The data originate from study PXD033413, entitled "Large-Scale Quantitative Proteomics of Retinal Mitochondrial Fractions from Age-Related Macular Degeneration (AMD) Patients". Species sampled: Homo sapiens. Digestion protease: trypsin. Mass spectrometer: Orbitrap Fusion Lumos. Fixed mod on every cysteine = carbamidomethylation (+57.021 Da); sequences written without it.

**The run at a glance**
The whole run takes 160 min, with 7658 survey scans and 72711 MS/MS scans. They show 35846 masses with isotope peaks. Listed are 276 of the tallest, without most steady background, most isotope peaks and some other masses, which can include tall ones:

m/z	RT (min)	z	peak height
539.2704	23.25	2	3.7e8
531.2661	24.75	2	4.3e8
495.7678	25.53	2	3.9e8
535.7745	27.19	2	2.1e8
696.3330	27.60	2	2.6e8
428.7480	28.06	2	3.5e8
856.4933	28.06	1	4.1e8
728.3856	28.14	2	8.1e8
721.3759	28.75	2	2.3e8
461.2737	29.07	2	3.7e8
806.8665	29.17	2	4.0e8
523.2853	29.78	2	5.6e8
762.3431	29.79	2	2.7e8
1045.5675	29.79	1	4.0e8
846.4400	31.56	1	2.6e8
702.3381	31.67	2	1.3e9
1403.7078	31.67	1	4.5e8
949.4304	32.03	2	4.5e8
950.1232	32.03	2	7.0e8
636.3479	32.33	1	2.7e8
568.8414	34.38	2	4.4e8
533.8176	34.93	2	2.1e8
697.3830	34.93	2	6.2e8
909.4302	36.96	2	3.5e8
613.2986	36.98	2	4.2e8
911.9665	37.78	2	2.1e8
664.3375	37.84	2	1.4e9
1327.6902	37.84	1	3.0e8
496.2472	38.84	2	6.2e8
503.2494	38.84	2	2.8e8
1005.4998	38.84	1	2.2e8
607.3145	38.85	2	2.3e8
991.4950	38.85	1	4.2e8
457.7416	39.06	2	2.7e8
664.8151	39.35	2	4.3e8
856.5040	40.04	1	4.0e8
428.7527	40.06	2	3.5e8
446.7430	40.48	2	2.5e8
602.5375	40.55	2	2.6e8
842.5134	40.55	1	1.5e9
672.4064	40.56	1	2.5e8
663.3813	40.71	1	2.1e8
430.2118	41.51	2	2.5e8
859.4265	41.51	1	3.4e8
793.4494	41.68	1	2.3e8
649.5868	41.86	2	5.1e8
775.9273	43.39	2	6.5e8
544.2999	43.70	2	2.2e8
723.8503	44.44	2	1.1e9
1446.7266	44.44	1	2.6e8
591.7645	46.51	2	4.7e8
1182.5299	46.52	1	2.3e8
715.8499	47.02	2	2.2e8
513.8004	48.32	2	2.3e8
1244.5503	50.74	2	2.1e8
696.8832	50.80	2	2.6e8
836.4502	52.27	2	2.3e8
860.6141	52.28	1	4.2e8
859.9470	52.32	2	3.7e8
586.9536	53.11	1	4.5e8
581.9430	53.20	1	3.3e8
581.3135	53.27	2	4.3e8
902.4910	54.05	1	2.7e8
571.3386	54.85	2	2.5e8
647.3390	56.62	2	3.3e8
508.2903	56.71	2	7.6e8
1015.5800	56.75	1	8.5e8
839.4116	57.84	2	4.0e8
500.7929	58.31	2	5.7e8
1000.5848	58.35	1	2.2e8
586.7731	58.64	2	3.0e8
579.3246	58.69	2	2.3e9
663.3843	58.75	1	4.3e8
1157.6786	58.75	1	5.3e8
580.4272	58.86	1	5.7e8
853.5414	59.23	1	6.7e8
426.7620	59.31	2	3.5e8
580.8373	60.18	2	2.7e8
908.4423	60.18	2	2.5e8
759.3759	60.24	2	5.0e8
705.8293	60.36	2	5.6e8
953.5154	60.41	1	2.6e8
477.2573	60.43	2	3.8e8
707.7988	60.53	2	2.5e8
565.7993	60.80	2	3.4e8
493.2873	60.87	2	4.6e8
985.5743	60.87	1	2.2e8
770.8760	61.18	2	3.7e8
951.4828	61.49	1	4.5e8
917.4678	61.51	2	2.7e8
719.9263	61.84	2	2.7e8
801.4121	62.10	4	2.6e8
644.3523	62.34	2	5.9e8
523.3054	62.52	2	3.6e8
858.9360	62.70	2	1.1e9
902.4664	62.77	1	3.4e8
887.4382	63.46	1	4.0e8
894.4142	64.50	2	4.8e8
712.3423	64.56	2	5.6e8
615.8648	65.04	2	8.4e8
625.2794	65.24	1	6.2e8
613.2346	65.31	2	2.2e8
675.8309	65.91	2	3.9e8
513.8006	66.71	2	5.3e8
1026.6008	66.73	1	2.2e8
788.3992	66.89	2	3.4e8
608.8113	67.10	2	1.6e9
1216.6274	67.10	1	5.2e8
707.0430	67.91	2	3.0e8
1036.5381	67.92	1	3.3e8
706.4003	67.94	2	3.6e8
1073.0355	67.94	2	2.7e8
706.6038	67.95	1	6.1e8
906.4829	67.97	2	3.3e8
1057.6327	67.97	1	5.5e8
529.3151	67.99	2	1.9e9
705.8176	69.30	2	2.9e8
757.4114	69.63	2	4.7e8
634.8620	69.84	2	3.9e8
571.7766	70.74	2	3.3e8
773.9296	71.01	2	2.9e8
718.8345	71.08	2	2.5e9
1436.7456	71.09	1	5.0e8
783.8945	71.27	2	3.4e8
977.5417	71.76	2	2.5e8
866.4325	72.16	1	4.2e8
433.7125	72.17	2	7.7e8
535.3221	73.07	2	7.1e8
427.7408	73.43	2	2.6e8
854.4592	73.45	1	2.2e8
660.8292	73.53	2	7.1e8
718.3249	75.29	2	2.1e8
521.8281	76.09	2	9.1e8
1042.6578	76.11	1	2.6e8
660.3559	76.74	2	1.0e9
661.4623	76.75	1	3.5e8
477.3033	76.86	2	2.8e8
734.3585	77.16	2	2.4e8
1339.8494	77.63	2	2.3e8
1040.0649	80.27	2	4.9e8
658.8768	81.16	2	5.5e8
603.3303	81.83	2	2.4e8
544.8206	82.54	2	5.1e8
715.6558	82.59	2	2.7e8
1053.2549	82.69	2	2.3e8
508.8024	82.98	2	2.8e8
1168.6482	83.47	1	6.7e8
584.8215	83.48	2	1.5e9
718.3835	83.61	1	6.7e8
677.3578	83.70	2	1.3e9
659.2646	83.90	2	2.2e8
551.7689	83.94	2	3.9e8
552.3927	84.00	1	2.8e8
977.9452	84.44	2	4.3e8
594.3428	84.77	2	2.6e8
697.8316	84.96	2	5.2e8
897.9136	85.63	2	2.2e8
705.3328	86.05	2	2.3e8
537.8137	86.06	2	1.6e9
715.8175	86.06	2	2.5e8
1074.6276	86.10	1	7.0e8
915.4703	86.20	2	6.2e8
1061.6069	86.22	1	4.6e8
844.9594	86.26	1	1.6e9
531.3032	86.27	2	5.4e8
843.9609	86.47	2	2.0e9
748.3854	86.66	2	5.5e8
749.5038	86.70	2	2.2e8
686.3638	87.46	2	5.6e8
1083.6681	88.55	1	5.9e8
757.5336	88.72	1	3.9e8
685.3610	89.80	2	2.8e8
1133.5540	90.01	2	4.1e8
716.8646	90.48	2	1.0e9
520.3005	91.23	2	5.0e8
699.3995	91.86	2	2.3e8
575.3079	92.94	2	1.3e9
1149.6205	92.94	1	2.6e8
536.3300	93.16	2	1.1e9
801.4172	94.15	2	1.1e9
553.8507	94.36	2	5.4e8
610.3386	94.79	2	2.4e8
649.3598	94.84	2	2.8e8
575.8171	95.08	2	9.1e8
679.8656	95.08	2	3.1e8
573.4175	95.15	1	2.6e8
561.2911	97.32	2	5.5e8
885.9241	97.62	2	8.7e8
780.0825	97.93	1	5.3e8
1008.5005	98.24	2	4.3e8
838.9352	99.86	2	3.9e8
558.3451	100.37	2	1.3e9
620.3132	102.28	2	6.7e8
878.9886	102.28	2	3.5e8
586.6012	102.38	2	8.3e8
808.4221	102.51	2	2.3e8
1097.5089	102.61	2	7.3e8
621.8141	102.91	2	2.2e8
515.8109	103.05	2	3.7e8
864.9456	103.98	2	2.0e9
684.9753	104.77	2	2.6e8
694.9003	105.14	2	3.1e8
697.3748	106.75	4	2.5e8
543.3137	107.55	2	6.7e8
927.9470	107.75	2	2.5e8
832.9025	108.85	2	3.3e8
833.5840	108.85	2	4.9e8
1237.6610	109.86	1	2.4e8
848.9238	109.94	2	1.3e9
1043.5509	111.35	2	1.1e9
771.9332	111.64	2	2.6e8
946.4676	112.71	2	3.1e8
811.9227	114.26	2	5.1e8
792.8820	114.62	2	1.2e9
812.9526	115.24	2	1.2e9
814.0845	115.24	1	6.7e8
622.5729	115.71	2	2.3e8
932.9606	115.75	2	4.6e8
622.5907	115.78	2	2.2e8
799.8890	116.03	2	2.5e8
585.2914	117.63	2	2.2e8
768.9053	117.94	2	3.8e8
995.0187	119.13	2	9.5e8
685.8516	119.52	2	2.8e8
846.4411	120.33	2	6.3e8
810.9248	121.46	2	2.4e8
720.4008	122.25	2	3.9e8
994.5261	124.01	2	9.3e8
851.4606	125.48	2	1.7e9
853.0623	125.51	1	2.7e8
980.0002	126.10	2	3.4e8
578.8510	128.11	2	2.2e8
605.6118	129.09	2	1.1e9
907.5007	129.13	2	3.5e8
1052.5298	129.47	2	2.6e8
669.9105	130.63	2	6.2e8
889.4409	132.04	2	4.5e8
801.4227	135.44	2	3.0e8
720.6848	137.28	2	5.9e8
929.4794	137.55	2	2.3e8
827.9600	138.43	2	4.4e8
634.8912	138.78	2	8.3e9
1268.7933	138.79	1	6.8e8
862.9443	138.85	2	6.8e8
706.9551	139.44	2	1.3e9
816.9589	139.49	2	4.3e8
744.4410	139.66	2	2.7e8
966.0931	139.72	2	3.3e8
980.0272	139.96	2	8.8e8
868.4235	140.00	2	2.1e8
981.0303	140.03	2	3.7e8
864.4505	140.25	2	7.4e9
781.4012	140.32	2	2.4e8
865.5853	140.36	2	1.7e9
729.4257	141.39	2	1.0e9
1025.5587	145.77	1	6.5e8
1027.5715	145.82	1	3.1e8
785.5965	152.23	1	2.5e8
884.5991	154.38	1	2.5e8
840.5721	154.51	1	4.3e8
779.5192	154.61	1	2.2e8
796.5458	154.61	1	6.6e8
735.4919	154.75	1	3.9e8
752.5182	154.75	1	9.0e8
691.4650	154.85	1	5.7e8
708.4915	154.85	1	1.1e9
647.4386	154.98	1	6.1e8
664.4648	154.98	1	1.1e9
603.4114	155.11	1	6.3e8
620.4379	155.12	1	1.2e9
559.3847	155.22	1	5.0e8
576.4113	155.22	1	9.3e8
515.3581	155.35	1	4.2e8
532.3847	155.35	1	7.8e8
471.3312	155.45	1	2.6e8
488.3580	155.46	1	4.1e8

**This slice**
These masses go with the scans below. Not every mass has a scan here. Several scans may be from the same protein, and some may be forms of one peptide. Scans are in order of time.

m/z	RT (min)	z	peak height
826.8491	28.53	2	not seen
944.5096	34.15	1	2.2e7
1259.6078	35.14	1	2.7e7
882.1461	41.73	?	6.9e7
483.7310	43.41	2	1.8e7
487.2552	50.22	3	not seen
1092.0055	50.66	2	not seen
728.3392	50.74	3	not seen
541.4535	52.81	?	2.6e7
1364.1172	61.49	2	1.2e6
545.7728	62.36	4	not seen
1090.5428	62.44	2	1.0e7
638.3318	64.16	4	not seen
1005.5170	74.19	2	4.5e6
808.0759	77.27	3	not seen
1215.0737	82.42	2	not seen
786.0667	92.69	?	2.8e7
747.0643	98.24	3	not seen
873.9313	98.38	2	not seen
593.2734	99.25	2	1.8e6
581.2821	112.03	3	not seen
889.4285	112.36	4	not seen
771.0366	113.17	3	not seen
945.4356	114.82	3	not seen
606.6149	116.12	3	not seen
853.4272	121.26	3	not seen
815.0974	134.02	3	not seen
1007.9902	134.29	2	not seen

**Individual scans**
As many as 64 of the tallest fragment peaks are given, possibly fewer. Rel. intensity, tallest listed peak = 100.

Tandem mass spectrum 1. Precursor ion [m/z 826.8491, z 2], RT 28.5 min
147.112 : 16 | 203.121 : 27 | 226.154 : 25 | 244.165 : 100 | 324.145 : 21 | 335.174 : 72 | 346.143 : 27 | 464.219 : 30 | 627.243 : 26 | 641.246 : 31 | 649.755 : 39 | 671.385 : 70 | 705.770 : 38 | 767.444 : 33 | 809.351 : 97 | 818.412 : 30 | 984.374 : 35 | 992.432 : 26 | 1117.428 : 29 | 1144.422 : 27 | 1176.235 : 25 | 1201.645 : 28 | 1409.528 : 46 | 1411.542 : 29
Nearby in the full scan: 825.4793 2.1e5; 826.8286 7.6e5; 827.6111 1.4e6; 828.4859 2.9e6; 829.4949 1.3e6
Top hit: CDRFEFECHQPK
Chance of being right: 0.90
Source protein: Sortilin-related receptor (SORL1, Q92673)
Peaks accounted for: 147.112 = y1; 244.165 = y2; 984.374 = b7; 1144.422 = b8; 641.246 = b9++; 1409.528 = b10; 226.154 = y2-H2O; 464.219 = y7-H2O++

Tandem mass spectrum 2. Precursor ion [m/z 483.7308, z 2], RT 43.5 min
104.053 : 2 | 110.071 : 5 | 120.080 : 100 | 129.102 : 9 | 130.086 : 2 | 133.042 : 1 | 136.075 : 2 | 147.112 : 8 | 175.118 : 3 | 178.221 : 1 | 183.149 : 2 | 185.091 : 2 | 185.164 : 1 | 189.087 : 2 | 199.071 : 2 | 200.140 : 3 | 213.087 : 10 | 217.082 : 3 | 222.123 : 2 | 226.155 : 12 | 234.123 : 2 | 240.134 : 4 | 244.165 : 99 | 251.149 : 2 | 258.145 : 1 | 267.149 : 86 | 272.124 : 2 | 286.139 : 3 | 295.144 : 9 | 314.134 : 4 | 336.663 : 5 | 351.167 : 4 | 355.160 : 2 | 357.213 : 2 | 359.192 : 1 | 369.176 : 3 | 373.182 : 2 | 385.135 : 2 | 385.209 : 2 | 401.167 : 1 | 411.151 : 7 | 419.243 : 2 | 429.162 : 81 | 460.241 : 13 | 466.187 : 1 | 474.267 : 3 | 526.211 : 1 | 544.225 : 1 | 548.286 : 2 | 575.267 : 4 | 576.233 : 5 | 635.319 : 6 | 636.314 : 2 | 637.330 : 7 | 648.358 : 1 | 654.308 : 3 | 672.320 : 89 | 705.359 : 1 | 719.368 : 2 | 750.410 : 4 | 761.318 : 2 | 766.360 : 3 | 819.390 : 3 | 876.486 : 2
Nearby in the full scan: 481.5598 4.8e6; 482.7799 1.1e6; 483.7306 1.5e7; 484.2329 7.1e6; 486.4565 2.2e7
Top hit: FFPDTDPK
Chance of being right: 0.99
Source protein: Recoverin (RCVRN, P35243)
Peaks accounted for: 147.112 = y1; 244.165 = y2; 359.192 = y3; 460.241 = y4; 575.267 = y5; 672.320 = y6; 336.663 = y6++; 819.390 = y7; 295.144 = b2; 129.102 = y1-H2O; 130.086 = y1-NH3; 226.155 = y2-H2O; 654.308 = y6-H2O; 267.149 = a2; 185.091 = PD-CO internal; 189.087 = DT-CO internal; 199.071 = DT-H2O internal; 213.087 = PD internal; 217.082 = DT internal; 314.134 = PDT internal; 429.162 = PDTD internal; 526.211 = PDTDP internal; 120.080 = Imm-F

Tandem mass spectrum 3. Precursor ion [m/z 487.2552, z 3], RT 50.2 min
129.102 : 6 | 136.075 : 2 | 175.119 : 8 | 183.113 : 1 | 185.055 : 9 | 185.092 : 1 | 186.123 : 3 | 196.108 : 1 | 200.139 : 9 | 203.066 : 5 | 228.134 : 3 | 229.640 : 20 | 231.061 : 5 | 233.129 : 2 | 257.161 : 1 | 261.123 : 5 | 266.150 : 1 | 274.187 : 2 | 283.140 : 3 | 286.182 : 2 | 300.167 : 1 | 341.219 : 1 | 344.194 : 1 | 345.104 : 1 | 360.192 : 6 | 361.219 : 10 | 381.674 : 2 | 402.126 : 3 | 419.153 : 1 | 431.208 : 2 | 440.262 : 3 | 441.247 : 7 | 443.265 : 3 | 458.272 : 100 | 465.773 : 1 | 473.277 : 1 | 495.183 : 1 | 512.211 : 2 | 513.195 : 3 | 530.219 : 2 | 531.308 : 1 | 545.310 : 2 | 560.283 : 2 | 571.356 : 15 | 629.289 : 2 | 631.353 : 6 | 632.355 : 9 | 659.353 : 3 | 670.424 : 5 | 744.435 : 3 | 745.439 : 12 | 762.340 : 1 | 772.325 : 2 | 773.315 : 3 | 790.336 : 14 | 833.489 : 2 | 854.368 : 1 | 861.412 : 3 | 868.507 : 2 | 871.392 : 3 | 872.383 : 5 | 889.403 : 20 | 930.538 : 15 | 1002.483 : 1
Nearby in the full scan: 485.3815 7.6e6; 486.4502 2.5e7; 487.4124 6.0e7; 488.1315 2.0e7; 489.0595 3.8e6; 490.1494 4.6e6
Top hit: DDNGKPYVLPSVR
Chance of being right: 0.99
Source protein: Aspartate aminotransferase, mitochondrial (GOT2, P00505)
Peaks accounted for: 175.119 = y1; 274.187 = y2; 361.219 = y3; 458.272 = y4; 229.640 = y4++; 571.356 = y5; 286.182 = y5++; 670.424 = y6; 833.489 = y7; 930.538 = y8; 465.773 = y8++; 231.061 = b2; 345.104 = b3; 402.126 = b4; 530.219 = b5; 790.336 = b7; 889.403 = b8; 1002.483 = b9; 257.161 = y2-NH3; 344.194 = y3-NH3; 440.262 = y4-H2O; 441.247 = y4-NH3; 512.211 = b5-H2O; 513.195 = b5-NH3; 772.325 = b7-H2O; 773.315 = b7-NH3; 871.392 = b8-H2O; 872.383 = b8-NH3; 203.066 = a2; 762.340 = a7; 861.412 = a8; 185.092 = PS internal; 186.123 = GK internal; 233.129 = PY-CO internal; 261.123 = PY internal; 300.167 = NGK internal; 360.192 = PYV internal; 473.277 = PYVL internal; 136.075 = Imm-Y

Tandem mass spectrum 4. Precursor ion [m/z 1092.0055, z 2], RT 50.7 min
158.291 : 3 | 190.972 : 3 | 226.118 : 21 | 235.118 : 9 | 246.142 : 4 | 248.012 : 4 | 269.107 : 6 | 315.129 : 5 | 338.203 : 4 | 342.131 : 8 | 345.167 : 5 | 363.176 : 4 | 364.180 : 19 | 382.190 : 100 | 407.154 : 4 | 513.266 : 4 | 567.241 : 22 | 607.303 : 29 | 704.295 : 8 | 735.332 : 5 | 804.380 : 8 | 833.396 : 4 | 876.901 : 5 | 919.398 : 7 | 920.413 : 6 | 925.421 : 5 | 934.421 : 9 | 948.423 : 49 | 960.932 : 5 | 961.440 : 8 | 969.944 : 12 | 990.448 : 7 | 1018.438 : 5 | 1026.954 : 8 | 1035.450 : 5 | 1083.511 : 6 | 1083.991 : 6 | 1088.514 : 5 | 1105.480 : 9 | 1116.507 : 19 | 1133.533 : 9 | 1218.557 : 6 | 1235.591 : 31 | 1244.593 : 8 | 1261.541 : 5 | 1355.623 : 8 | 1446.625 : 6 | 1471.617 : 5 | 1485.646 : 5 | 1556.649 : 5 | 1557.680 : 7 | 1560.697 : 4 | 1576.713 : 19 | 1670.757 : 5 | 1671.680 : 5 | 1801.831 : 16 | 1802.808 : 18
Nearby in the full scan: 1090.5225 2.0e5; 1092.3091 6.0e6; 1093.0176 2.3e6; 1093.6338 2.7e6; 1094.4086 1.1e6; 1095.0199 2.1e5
Top hit: LMHPQPEDPAKESYQDANL
Chance of being right: 0.99
Source protein: S-arrestin (SAG, P10523)
Peaks accounted for: 246.142 = y2; 1235.591 = y11; 1576.713 = y14; 1801.831 = y16; 969.944 = y17++; 1035.450 = y18++; 382.190 = b3; 607.303 = b5; 833.396 = b7; 948.423 = b8; 1116.507 = b10; 1244.593 = b11; 1218.557 = y11-NH3; 961.440 = y17-NH3++; 1026.954 = y18-NH3++; 364.180 = b3-H2O; 1355.623 = b12-H2O; 925.421 = b16-NH3++; 960.932 = b17-NH3++; 1088.514 = a10; 1083.511 = precursor-NH3++; 226.118 = PQ internal; 235.118 = HP internal; 269.107 = MH internal; 315.129 = QDA internal; 342.131 = PED internal; 363.176 = HPQ internal; 407.154 = YQD internal; 513.266 = PAKES internal; 567.241 = PQPED internal

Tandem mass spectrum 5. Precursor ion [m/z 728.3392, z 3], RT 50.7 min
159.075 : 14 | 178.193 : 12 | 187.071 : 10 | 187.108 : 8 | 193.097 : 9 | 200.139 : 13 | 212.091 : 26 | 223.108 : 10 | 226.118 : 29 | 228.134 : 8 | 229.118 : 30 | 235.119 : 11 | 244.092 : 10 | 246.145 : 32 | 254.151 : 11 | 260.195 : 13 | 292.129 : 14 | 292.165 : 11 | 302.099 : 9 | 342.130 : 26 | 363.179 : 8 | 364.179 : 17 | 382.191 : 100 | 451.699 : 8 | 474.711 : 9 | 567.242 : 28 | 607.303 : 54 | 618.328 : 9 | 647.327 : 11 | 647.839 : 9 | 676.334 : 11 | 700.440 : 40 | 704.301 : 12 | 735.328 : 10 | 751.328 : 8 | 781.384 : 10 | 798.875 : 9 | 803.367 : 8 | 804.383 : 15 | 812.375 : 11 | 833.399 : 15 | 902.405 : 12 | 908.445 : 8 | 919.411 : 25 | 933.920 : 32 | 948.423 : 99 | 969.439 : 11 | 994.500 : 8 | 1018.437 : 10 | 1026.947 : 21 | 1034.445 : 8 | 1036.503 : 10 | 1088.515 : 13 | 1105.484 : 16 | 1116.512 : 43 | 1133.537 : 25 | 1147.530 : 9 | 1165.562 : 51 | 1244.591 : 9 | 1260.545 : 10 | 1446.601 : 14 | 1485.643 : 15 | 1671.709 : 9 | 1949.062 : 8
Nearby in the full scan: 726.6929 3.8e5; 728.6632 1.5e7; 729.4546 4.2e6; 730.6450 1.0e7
The same neutral mass as scan 4, at another charge and at about the same time. Shared peaks include scan 4's b3, b5, b7, b8, b10 and y2.
Top hit: LMHPQPEDPAKESYQDANL
Chance of being right: 0.99
Source protein: S-arrestin (SAG, P10523)
Peaks accounted for: 246.145 = y2; 382.191 = b3; 607.303 = b5; 833.399 = b7; 948.423 = b8; 474.711 = b8++; 1116.512 = b10; 812.375 = b14++; 933.920 = b16++; 969.439 = b17++; 228.134 = y2-H2O; 229.118 = y2-NH3; 1026.947 = y18-NH3++; 364.179 = b3-H2O; 803.367 = b14-H2O++; 1088.515 = a10; 159.075 = DA-CO internal; 187.071 = DA internal; 200.139 = AK internal; 226.118 = PQ internal; 235.119 = HP internal; 244.092 = QD internal; 292.129 = YQ internal; 342.130 = PED internal; 363.179 = HPQ internal; 567.242 = PQPED internal; 676.334 = PAKESY internal

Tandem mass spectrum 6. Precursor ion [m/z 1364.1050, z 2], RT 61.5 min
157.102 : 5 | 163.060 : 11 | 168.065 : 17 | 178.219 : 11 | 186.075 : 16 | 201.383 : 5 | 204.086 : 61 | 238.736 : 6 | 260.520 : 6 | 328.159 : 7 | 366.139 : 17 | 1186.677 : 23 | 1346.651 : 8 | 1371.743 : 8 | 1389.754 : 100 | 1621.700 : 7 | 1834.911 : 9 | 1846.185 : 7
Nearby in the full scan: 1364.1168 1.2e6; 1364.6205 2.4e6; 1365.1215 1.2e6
Top hit: unidentified

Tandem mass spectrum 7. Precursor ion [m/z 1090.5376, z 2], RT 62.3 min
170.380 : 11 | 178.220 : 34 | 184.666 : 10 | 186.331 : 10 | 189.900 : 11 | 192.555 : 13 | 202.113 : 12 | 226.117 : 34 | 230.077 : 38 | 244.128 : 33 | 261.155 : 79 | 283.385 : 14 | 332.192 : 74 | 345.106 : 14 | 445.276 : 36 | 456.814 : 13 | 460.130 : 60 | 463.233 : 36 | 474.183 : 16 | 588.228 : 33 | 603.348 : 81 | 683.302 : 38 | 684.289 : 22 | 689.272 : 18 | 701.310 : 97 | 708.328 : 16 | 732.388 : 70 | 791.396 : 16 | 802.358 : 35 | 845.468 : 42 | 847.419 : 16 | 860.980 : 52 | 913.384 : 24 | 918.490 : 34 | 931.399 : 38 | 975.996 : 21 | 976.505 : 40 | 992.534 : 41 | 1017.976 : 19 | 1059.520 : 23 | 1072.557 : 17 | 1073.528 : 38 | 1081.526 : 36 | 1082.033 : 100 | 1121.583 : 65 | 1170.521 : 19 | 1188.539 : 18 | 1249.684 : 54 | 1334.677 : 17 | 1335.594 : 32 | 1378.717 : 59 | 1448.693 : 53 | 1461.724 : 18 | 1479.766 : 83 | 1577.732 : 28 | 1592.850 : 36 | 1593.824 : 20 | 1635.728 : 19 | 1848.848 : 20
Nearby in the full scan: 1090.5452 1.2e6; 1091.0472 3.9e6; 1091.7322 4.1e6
Top hit: NDDDKLTEKEFIEGTLANK
Chance of being right: 0.99
Source protein: Recoverin (RCVRN, P35243)
Peaks accounted for: 261.155 = y2; 332.192 = y3; 445.276 = y4; 603.348 = y6; 732.388 = y7; 845.468 = y8; 992.534 = y9; 1121.583 = y10; 1249.684 = y11; 1378.717 = y12; 1479.766 = y13; 1592.850 = y14; 860.980 = y15++; 918.490 = y16++; 975.996 = y17++; 230.077 = b2; 345.106 = b3; 460.130 = b4; 588.228 = b5; 701.310 = b6; 802.358 = b7; 931.399 = b8; 1188.539 = b10; 1335.594 = b11; 1448.693 = b12; 1577.732 = b13; 244.128 = y2-NH3; 683.302 = b6-H2O; 684.289 = b6-NH3; 913.384 = b8-H2O; 1170.521 = b10-H2O; 1081.526 = precursor-H2O++; 1082.033 = precursor-NH3++; 474.183 = DDDK internal; 976.505 = y17++ isotope

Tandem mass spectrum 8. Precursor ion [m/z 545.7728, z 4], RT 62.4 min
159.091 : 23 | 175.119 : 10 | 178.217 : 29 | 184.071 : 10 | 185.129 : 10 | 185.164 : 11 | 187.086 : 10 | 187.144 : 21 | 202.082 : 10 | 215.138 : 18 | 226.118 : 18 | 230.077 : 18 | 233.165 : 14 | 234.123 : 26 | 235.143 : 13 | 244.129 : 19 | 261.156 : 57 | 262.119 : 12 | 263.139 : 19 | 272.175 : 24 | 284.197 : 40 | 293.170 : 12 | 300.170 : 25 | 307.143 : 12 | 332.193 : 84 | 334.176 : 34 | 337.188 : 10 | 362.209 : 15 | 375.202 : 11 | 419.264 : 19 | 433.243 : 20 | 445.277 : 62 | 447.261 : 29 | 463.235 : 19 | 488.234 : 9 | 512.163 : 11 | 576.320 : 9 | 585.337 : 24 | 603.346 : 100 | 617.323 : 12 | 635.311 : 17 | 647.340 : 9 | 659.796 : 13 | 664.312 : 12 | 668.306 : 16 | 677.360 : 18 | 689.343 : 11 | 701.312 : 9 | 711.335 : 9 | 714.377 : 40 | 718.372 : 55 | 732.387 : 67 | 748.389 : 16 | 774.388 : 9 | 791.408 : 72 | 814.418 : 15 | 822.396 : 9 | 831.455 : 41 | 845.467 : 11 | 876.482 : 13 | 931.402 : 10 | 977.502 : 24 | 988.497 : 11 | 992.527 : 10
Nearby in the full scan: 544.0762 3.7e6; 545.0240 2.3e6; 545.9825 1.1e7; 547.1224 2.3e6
Same neutral mass as scan 7, at another charge and at about the same time. The peaks in common include that scan's b6, b8, y2, y3, y4, y6, y7 and y8.
Top hit: NDDDKLTEKEFIEGTLANK
Chance of being right: 0.99
Source protein: Recoverin (RCVRN, P35243)
Peaks accounted for: 261.156 = y2; 332.193 = y3; 445.277 = y4; 603.346 = y6; 732.387 = y7; 845.467 = y8; 689.343 = y18+++; 230.077 = b2; 701.312 = b6; 931.402 = b8; 668.306 = b11++; 244.129 = y2-NH3; 585.337 = y6-H2O; 293.170 = y6-H2O++; 714.377 = y7-H2O; 659.796 = b11-NH3++; 202.082 = a2; 488.234 = TEKE internal
Probable second peptide in the scan: LWNTLGVCK/2 at m/z 545.79, with 300.170 = b2; 307.143 = y2; 463.235 = y4; 576.320 = y5; 677.360 = y6; 791.408 = y7

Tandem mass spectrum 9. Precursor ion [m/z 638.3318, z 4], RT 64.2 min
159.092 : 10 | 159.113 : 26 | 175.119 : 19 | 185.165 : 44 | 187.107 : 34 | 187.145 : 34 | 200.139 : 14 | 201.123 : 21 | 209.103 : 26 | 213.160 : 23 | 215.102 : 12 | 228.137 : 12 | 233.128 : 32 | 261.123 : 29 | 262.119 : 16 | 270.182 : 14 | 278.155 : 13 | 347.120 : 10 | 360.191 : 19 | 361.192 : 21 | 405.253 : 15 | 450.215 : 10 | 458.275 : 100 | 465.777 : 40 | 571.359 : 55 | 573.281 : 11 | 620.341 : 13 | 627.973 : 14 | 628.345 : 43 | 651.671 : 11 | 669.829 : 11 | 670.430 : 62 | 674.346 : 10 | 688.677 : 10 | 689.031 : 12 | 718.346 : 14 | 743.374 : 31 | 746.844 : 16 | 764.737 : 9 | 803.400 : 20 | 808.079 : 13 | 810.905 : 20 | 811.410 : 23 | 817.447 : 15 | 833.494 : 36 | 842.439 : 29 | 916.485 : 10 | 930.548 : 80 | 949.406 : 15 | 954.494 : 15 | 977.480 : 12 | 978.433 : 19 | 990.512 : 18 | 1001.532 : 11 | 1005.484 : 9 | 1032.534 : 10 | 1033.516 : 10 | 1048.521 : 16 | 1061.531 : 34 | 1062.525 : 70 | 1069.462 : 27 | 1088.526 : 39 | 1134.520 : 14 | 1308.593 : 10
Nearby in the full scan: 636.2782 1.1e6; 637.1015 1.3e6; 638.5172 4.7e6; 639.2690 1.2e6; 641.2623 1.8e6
Against scan 3, the neutral mass is about 1090.55 Da heavier. Shared peaks include that scan's y1, y4, y5, y6, y7, y8 and y8++.
Top hit: KMNLGVGAYRDDN(+0.98)GKPYVLPSVR
Chance of being right: 0.85
Source protein: Aspartate aminotransferase, mitochondrial (GOT2, P00505)
Peaks accounted for: 175.119 = y1; 458.275 = y4; 571.359 = y5; 670.430 = y6; 833.494 = y7; 930.548 = y8; 465.777 = y8++; 954.494 = y17++; 1032.534 = y19++; 688.677 = y19+++; 808.079 = y22+++; 718.346 = b13++; 746.844 = b14++; 810.905 = b15++; 573.281 = b16+++; 916.485 = b9-H2O; 228.137 = VGA internal; 270.182 = LGV internal; 360.191 = PYV internal; 811.410 = b15++ isotope

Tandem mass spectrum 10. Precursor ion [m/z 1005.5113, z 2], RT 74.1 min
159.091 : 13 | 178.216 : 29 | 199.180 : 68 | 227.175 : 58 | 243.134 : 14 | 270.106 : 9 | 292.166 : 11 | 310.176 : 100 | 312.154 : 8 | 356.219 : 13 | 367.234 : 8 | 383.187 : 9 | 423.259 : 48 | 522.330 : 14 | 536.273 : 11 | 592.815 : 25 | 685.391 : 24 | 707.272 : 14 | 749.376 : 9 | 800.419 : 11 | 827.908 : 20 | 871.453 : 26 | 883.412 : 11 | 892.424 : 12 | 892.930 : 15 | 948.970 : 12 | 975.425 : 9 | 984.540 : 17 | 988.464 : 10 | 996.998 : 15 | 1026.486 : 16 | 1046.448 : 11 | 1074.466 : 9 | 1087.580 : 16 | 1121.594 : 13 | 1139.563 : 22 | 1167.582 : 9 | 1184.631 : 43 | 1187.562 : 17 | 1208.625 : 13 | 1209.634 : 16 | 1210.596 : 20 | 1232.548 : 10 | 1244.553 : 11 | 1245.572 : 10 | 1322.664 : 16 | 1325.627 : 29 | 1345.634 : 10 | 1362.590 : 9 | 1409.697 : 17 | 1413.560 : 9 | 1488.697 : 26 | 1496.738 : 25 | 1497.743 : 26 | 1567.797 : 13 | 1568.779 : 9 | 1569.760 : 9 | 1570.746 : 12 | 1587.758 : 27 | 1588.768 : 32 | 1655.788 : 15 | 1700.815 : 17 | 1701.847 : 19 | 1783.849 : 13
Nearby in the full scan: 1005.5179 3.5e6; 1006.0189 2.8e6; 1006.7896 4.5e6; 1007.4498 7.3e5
Top hit: ILESASSNSHLADYVLYK
Chance of being right: 0.99
Source protein: Alpha-mannosidase 2 (MAN2A1, Q16706)
Peaks accounted for: 310.176 = y2; 423.259 = y3; 522.330 = y4; 685.391 = y5; 800.419 = y6; 871.453 = y7; 984.540 = y8; 1121.594 = y9; 1208.625 = y10; 1322.664 = y11; 1409.697 = y12; 1496.738 = y13; 1567.797 = y14; 827.908 = y15++; 1783.849 = y16; 892.424 = y16++; 948.970 = y17++; 227.175 = b2; 356.219 = b3; 1026.486 = b10; 1139.563 = b11; 1210.596 = b12; 1325.627 = b13; 1488.697 = b14; 1587.758 = b15; 292.166 = y2-H2O; 883.412 = y16-H2O++; 1569.760 = b15-H2O; 1570.746 = b15-NH3; 199.180 = a2; 996.998 = precursor-NH3++; 243.134 = LE internal; 892.930 = y16++ isotope; 1209.634 = y10 isotope; 1497.743 = y13 isotope; 1588.768 = b15 isotope

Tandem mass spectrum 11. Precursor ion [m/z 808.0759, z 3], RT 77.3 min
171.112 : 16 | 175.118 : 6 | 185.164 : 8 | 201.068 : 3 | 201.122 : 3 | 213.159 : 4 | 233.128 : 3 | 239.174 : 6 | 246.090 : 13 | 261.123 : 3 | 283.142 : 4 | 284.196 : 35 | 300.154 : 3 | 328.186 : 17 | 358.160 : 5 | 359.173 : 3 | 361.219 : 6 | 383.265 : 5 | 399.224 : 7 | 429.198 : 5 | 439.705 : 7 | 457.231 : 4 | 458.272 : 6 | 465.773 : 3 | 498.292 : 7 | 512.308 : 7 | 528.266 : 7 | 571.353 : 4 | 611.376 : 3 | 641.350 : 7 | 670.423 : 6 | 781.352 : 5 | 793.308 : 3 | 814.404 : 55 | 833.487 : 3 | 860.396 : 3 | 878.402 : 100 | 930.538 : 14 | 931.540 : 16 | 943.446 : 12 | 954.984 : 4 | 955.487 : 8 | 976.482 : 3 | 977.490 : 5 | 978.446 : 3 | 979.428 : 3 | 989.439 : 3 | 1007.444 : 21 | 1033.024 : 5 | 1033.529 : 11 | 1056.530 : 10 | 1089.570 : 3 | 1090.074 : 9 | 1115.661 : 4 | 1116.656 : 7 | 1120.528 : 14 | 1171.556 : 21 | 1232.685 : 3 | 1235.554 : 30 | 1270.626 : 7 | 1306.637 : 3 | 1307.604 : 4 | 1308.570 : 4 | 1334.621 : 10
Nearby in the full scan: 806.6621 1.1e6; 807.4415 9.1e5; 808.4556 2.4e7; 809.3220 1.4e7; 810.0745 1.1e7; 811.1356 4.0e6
Top hit: MNLGVGAYRDDN(+0.98)GKPYVLPSVR
Chance of being right: 0.35
Source protein: Aspartate aminotransferase, mitochondrial (GOT2, P00505), if the peptide is right
Peaks accounted for: 175.118 = y1; 361.219 = y3; 458.272 = y4; 571.353 = y5; 670.423 = y6; 833.487 = y7; 930.538 = y8; 465.773 = y8++; 1115.661 = y10; 246.090 = b2; 359.173 = b3; 931.540 = y8 isotope

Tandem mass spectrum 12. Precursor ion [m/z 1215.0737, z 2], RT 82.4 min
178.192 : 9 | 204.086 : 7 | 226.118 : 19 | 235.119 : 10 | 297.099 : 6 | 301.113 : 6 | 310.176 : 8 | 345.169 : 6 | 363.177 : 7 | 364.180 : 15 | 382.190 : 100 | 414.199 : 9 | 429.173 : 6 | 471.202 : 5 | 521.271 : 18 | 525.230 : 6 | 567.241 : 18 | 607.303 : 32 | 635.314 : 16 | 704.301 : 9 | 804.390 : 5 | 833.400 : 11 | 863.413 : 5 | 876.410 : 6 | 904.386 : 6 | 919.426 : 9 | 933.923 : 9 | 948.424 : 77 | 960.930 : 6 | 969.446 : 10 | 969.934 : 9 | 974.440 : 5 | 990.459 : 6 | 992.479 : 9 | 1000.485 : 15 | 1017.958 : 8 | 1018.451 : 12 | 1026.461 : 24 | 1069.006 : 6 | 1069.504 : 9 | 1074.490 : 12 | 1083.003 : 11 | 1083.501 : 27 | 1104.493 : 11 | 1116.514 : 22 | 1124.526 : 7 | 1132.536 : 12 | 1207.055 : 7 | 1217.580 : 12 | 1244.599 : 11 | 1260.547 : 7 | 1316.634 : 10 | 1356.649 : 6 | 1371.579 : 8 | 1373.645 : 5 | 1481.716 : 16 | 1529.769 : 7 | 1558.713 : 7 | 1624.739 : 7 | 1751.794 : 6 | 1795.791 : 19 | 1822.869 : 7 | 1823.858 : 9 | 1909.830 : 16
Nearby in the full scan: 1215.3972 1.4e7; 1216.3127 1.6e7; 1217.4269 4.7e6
Compared with scan 4, this peptide measures about 246.14 Da heavier. Shared peaks include scan 4's b3, b5, b7, b8, b10 and b11. Shifted by that mass: that scan's y11 to 1481.716 (y13 here), y14 to 1822.869 (y16 here).
Top hit: LMHPQPEDPAKESYQDANLVF
Chance of being right: 0.99
Source protein: S-arrestin (SAG, P10523)
Peaks accounted for: 1481.716 = y13; 863.413 = y15++; 1822.869 = y16; 382.190 = b3; 607.303 = b5; 833.400 = b7; 948.424 = b8; 1116.514 = b10; 1244.599 = b11; 1373.645 = b12; 1751.794 = b15; 876.410 = b15++; 933.923 = b16++; 969.446 = b17++; 1026.461 = b18++; 1083.003 = b19++; 1132.536 = b20++; 364.180 = b3-H2O; 1356.649 = b12-NH3; 960.930 = b17-NH3++; 1017.958 = b18-NH3++; 1074.490 = b19-NH3++; 226.118 = PQ internal; 235.119 = HP internal; 301.113 = DAN internal; 363.177 = HPQ internal; 414.199 = DANL internal; 429.173 = QDAN internal; 567.241 = PQPED internal; 1083.501 = b19++ isotope; 1823.858 = y16 isotope

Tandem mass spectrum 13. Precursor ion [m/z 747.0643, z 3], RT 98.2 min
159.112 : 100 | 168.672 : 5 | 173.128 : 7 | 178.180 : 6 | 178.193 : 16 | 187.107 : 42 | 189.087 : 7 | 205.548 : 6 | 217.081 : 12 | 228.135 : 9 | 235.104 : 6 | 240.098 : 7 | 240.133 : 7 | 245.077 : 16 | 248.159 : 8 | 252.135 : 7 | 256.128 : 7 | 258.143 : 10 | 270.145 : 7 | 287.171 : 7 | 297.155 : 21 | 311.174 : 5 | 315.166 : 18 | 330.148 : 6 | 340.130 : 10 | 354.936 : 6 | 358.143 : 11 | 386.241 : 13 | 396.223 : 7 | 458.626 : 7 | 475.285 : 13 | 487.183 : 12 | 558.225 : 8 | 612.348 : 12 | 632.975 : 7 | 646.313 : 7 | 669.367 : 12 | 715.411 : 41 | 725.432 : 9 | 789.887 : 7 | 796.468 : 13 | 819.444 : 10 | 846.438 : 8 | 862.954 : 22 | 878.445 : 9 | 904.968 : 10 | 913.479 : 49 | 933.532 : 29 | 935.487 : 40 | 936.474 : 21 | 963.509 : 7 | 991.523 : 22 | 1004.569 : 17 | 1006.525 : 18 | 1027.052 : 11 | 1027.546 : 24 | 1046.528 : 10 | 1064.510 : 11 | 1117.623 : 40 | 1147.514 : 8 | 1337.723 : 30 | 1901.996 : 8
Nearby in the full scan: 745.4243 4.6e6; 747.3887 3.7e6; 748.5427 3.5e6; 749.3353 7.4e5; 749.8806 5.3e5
Top hit: SVAGVTSSNVGYLAHAIHQVTK
Chance of being right: 0.99
Source protein: Aspartate aminotransferase, mitochondrial (GOT2, P00505)
Peaks accounted for: 248.159 = y2; 475.285 = y4; 612.348 = y5; 725.432 = y6; 796.468 = y7; 933.532 = y8; 1004.569 = y9; 1337.723 = y12; 669.367 = y12++; 819.444 = y15++; 862.954 = y16++; 913.479 = y17++; 991.523 = y19++; 1027.052 = y20++; 187.107 = b2; 258.143 = b3; 315.166 = b4; 904.968 = y17-NH3++; 240.133 = b3-H2O; 297.155 = b4-H2O; 396.223 = b5-H2O; 159.112 = a2; 287.171 = a4; 189.087 = TS internal; 228.135 = QV internal; 1027.546 = y20++ isotope

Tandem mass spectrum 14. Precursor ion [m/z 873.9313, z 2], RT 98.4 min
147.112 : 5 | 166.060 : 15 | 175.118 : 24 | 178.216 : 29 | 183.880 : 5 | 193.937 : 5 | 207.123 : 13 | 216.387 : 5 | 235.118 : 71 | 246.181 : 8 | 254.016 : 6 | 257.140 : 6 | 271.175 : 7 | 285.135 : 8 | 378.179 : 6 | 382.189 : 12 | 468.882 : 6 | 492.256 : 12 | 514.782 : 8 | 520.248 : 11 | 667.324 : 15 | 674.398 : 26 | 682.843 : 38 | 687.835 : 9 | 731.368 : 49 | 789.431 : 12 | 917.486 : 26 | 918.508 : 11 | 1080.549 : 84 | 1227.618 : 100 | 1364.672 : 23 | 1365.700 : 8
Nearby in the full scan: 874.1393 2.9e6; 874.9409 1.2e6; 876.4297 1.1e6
Top hit: LGDPHFYQDSLWLR
Chance of being right: 0.99
Source protein: Transmembrane protein 138 (TMEM138, Q9NPI0)
Peaks accounted for: 175.118 = y1; 674.398 = y5; 789.431 = y6; 917.486 = y7; 1080.549 = y8; 1227.618 = y9; 1364.672 = y10; 682.843 = y10++; 731.368 = y11++; 520.248 = b5; 667.324 = b6; 271.175 = y2-NH3; 492.256 = a5; 207.123 = PH-CO internal; 235.118 = PH internal; 257.140 = HF-CO internal; 285.135 = HF internal; 382.189 = PHF internal

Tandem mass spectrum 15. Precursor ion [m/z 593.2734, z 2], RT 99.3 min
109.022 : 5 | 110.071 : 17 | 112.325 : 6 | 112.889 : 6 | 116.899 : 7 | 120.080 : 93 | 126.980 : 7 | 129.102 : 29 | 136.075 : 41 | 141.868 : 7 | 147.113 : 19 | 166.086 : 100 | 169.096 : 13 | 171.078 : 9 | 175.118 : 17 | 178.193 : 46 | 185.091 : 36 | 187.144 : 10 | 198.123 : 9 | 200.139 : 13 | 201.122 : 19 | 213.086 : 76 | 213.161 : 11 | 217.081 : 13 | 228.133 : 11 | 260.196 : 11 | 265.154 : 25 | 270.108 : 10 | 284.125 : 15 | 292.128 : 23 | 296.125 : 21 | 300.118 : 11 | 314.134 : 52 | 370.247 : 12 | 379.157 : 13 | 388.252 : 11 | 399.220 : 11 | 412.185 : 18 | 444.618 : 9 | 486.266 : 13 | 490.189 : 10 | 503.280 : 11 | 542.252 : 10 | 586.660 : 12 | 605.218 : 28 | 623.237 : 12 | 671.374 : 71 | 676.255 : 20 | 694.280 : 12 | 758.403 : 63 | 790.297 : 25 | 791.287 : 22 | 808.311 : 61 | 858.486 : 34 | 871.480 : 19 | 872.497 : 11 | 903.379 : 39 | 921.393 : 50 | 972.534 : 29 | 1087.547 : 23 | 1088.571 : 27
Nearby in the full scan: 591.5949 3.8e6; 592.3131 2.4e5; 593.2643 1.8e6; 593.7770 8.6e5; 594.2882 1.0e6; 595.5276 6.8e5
Top hit: ESYQDANLVF
Chance of being right: 0.99
Source protein: S-arrestin (SAG, P10523)
Peaks accounted for: 166.086 = y1; 265.154 = y2; 217.081 = b2; 623.237 = b5; 808.311 = b7; 921.393 = b8; 490.189 = b4-H2O; 605.218 = b5-H2O; 676.255 = b6-H2O; 790.297 = b7-H2O; 791.287 = b7-NH3; 903.379 = b8-H2O; 120.080 = Imm-F; 136.075 = Imm-Y

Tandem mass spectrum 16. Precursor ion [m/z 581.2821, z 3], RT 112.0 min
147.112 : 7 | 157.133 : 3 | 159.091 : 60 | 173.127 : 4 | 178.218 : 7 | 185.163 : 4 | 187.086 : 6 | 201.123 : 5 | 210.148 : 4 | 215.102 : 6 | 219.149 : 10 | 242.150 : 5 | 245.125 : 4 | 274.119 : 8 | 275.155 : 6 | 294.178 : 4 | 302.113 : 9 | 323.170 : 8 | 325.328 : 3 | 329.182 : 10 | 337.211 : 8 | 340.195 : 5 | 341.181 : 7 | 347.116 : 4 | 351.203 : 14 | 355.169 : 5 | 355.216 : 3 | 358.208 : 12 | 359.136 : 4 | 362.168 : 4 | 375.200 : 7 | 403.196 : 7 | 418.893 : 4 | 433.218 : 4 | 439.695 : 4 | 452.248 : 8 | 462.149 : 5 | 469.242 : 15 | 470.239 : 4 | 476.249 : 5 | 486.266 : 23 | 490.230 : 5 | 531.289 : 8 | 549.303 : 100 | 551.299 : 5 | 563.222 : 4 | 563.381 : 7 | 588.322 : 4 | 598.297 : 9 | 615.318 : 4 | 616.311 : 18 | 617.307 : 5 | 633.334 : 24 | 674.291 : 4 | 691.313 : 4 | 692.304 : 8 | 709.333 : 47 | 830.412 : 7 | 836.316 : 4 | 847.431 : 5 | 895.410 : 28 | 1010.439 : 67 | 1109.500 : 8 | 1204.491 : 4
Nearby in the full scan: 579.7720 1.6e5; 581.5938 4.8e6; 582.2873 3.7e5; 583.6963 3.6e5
Top hit: R(+0.98)SIQFVDWCPTGFK
Chance of being right: 0.90
Source protein: Tubulin alpha-1B chain (TUBA1B, P68363) (or a close relative)
Peaks accounted for: 147.112 = y1; 294.178 = y2; 351.203 = y3; 452.248 = y4; 549.303 = y5; 275.155 = y5++; 709.333 = y6; 355.169 = y6++; 895.410 = y7; 1010.439 = y8; 1109.500 = y9; 245.125 = b2; 358.208 = b3; 486.266 = b4; 633.334 = b5; 847.431 = b7; 531.289 = y5-H2O; 692.304 = y6-NH3; 439.695 = y7-NH3++; 340.195 = b3-H2O; 341.181 = b3-NH3; 469.242 = b4-NH3; 615.318 = b5-H2O; 616.311 = b5-NH3; 830.412 = b7-NH3; 173.127 = SI-CO internal; 201.123 = SI internal; 215.102 = VD internal; 242.150 = IQ internal; 274.119 = DW-CO internal; 302.113 = DW internal; 329.182 = SIQ internal; 347.116 = WC internal; 359.136 = CPT internal; 362.168 = FVD internal; 375.200 = QFV internal; 403.196 = PTGF internal; 476.249 = SIQF internal; 490.230 = QFVD internal; 159.091 = Imm-W

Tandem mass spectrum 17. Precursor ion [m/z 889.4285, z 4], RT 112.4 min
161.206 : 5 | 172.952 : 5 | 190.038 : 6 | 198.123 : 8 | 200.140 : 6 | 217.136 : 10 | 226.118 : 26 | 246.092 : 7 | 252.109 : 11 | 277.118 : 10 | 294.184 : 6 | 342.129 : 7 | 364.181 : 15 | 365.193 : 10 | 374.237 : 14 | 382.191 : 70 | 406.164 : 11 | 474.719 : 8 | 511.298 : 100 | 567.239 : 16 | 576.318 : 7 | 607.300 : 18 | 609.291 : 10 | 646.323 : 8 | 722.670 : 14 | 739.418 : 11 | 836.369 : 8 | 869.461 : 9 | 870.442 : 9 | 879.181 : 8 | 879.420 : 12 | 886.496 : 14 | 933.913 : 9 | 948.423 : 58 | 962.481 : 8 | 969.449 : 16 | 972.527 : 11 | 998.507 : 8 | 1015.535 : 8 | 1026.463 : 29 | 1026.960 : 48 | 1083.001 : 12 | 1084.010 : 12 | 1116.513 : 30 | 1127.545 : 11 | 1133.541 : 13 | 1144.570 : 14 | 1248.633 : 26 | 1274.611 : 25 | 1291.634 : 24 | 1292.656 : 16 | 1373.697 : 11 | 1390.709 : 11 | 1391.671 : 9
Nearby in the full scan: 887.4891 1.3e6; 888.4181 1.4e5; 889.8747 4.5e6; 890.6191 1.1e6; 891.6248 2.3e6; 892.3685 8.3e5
Relative to scan 12, the neutral mass is about 1125.55 Da heavier. Shared peaks include that scan's b3, b5, b8, b10, b16++, b17++, b18++ and b19++.
Top hit: LMHPQPEDPAKESYQDANLVFEEFAR(+0.98)HNLK
Chance of being right: 0.90
Source protein: S-arrestin (SAG, P10523)
Peaks accounted for: 374.237 = y3; 511.298 = y4; 739.418 = y6; 886.496 = y7; 1015.535 = y8; 1144.570 = y9; 1291.634 = y10; 646.323 = y10++; 1390.709 = y11; 382.191 = b3; 607.300 = b5; 948.423 = b8; 474.719 = b8++; 1116.513 = b10; 933.913 = b16++; 969.449 = b17++; 1026.463 = b18++; 1083.001 = b19++; 869.461 = y7-NH3; 998.507 = y8-NH3; 1127.545 = y9-NH3; 1274.611 = y10-NH3; 1373.697 = y11-NH3; 364.181 = b3-H2O; 217.136 = a2; 198.123 = PQ-CO internal; 200.140 = AK internal; 226.118 = PQ internal; 252.109 = HN internal; 277.118 = FE internal; 342.129 = PED internal; 365.193 = HNL internal; 406.164 = FEE internal; 567.239 = PQPED internal; 1026.960 = b18++ isotope

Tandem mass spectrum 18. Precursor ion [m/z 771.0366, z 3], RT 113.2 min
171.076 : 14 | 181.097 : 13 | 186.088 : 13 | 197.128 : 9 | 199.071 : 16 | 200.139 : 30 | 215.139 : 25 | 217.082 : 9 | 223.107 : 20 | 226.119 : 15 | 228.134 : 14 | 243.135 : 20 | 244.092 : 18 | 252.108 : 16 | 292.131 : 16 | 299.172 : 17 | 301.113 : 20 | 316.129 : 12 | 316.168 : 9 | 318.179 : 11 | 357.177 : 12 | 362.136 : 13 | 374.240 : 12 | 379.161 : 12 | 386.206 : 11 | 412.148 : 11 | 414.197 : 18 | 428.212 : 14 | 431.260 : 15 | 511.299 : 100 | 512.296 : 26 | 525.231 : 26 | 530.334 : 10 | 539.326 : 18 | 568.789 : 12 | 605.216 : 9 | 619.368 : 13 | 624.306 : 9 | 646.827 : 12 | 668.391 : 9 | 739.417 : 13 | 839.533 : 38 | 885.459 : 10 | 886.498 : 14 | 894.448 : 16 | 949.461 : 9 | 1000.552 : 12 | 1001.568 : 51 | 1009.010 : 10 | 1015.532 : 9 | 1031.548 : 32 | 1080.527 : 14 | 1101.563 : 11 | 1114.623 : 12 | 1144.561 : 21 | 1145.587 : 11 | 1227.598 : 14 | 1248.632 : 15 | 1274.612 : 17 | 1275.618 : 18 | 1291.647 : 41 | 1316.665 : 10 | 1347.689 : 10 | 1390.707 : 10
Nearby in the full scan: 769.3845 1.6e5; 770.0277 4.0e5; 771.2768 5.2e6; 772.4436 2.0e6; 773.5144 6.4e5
Compared with scan 17, the neutral mass is about 1243.60 Da lighter. The peaks in common include scan 17's y3, y4, y6, y7, y8, y9, y10 and y11.
Top hit: ESYQDANLVFEEFAR(+0.98)HNLK
Chance of being right: 0.90
Source protein: S-arrestin (SAG, P10523)
Peaks accounted for: 374.240 = y3; 511.299 = y4; 668.391 = y5; 739.417 = y6; 886.498 = y7; 1015.532 = y8; 1144.561 = y9; 1291.647 = y10; 1390.707 = y11; 217.082 = b2; 1274.612 = y10-NH3; 199.071 = b2-H2O; 362.136 = b3-H2O; 605.216 = b5-H2O; 299.172 = ANL internal; 301.113 = DAN internal; 379.161 = SYQ internal; 414.197 = DANL internal; 1275.618 = y10-NH3 isotope

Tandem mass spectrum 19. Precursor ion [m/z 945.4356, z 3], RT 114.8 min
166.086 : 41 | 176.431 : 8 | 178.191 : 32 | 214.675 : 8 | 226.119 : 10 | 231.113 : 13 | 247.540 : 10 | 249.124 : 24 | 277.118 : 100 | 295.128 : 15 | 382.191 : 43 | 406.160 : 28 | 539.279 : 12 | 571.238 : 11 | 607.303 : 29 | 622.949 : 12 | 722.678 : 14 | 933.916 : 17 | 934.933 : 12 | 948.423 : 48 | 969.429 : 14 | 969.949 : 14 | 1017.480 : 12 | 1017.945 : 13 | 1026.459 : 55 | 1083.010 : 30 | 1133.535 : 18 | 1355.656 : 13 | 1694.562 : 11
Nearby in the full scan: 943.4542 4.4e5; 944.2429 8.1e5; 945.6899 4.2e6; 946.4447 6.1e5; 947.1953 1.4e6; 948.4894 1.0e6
Against scan 12, the neutral mass is about 405.15 Da heavier. Recurring here: scan 12's b3, b5, b8, b16++, b17++, b18++ and b19++.
Top hit: LMHPQPEDPAKESYQDANLVFEEF
Chance of being right: 0.90
Source protein: S-arrestin (SAG, P10523)
Peaks accounted for: 166.086 = y1; 295.128 = y2; 571.238 = y4; 382.191 = b3; 607.303 = b5; 948.423 = b8; 933.916 = b16++; 969.429 = b17++; 1026.459 = b18++; 1083.010 = b19++; 277.118 = y2-H2O; 406.160 = y3-H2O; 934.933 = y16-H2O++; 1017.945 = b18-NH3++; 226.119 = PQ internal

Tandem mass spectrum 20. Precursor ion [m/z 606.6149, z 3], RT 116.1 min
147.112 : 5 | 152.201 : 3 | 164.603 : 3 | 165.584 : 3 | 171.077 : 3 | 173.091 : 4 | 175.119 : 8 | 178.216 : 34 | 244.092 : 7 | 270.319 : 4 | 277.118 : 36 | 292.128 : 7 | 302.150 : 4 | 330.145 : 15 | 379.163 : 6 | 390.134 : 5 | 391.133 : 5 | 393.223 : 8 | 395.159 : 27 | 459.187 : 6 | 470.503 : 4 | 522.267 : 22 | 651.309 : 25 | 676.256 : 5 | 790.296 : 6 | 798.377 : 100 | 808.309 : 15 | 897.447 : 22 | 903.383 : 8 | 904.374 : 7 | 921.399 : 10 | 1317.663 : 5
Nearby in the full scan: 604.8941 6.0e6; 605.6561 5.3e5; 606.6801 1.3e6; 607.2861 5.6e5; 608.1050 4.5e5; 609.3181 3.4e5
Relative to scan 15, this peptide measures about 632.29 Da heavier. Shared peaks include scan 15's b7 and b8. Moved by the same mass: that scan's y1 to 798.377 (y6 here), y2 to 897.447 (y7 here).
Top hit: ESYQDANLVFEEFAR
Chance of being right: 0.99
Source protein: S-arrestin (SAG, P10523)
Peaks accounted for: 175.119 = y1; 393.223 = y3; 522.267 = y4; 651.309 = y5; 798.377 = y6; 897.447 = y7; 808.309 = b7; 921.399 = b8; 676.256 = b6-H2O; 790.296 = b7-H2O; 903.383 = b8-H2O; 904.374 = b8-NH3; 244.092 = QD internal; 277.118 = FE internal; 292.128 = YQ internal; 379.163 = SYQ internal

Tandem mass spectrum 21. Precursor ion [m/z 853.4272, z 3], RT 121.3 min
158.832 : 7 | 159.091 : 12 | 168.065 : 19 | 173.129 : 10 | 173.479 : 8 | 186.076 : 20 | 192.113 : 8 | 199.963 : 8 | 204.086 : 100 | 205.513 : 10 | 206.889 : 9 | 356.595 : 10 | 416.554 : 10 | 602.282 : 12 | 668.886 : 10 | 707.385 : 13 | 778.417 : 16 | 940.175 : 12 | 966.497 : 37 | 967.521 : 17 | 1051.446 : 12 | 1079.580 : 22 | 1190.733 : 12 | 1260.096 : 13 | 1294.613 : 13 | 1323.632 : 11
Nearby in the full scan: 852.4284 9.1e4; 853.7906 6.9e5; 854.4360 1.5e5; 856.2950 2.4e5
Top hit: AVSRVGSHPEGGASWLSTAANFLSR via the M+1 peak
Chance of being right: 0.60
Source protein: Armadillo repeat-containing protein 1 (ARMC1, Q9NVT9), if the peptide is right
Peaks accounted for: 707.385 = y6; 778.417 = y7; 966.497 = y9; 1079.580 = y10; 159.091 = Imm-W

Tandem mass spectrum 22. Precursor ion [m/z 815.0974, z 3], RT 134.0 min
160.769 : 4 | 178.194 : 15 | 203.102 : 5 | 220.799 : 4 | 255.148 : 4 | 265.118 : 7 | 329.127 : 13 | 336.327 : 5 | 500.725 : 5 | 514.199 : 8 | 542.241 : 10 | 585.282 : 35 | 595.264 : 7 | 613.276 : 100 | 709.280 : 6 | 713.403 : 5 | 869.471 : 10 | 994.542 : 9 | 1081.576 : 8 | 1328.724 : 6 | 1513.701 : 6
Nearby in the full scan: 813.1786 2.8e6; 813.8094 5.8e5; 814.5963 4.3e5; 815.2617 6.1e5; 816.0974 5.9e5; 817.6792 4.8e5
Top hit: unassigned

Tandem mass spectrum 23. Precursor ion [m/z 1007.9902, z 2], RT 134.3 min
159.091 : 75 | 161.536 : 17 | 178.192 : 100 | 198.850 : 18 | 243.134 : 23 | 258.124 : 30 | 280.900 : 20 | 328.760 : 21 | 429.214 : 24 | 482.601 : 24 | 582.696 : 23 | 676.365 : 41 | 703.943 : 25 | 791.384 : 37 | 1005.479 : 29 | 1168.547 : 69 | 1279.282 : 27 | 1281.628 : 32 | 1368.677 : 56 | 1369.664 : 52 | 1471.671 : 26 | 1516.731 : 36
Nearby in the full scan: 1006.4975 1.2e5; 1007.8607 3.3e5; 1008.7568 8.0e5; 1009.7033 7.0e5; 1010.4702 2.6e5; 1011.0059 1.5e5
Top hit: LEWAFSLYDVDGNGTISK
Chance of being right: 0.90
Source protein: Recoverin (RCVRN, P35243)
Peaks accounted for: 676.365 = y7; 791.384 = y8; 1005.479 = y10; 1168.547 = y11; 1281.628 = y12; 1368.677 = y13; 243.134 = b2; 429.214 = b3; 258.124 = WA internal; 159.091 = Imm-W

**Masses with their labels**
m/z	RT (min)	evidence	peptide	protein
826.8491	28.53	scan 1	CDRFEFECHQPK	SORL1
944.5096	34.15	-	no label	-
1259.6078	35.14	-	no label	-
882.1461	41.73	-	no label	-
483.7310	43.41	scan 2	FFPDTDPK	RCVRN
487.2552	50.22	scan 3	DDNGKPYVLPSVR	GOT2
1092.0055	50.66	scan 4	LMHPQPEDPAKESYQDANL	SAG
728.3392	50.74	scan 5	LMHPQPEDPAKESYQDANL	SAG
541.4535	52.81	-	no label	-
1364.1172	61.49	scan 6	no label	-
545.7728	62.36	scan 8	NDDDKLTEKEFIEGTLANK	RCVRN
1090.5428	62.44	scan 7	NDDDKLTEKEFIEGTLANK	RCVRN
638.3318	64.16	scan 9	KMNLGVGAYRDDN(+0.98)GKPYVLPSVR	GOT2
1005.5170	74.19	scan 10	ILESASSNSHLADYVLYK	MAN2A1
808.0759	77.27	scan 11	MNLGVGAYRDDN(+0.98)GKPYVLPSVR (only a guess)	GOT2, if the peptide is right
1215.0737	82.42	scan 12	LMHPQPEDPAKESYQDANLVF	SAG
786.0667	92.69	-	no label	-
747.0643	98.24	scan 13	SVAGVTSSNVGYLAHAIHQVTK	GOT2
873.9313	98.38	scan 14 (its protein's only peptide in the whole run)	LGDPHFYQDSLWLR	TMEM138 (rests on one peptide)
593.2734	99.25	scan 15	ESYQDANLVF	SAG
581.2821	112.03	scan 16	R(+0.98)SIQFVDWCPTGFK	TUBA1B (or a close relative)
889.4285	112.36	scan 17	LMHPQPEDPAKESYQDANLVFEEFAR(+0.98)HNLK	SAG
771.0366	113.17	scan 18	ESYQDANLVFEEFAR(+0.98)HNLK	SAG
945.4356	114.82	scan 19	LMHPQPEDPAKESYQDANLVFEEF	SAG
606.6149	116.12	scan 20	ESYQDANLVFEEFAR	SAG
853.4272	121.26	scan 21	AVSRVGSHPEGGASWLSTAANFLSR via the M+1 peak (uncertain)	ARMC1, if the peptide is right
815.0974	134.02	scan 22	no label	-
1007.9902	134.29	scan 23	LEWAFSLYDVDGNGTISK	RCVRN

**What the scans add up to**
- Scans 2, 7, 8 and 23: 3 peptides of Recoverin (RCVRN, P35243). These scans cover residues 56-63, 102-119 and 162-180 of its 200 residues.
- Scans 3, 9 and 13: 3 peptides of Aspartate aminotransferase, mitochondrial (GOT2, P00505). These scans cover residues 59-81 and 409-430 of its 430 residues. Scan 11 may belong here too.
- Scans 4, 5, 12, 15, 17, 18, 19 and 20: 7 peptides of S-arrestin (SAG, P10523). These scans cover residues 359-388 of its 405 residues.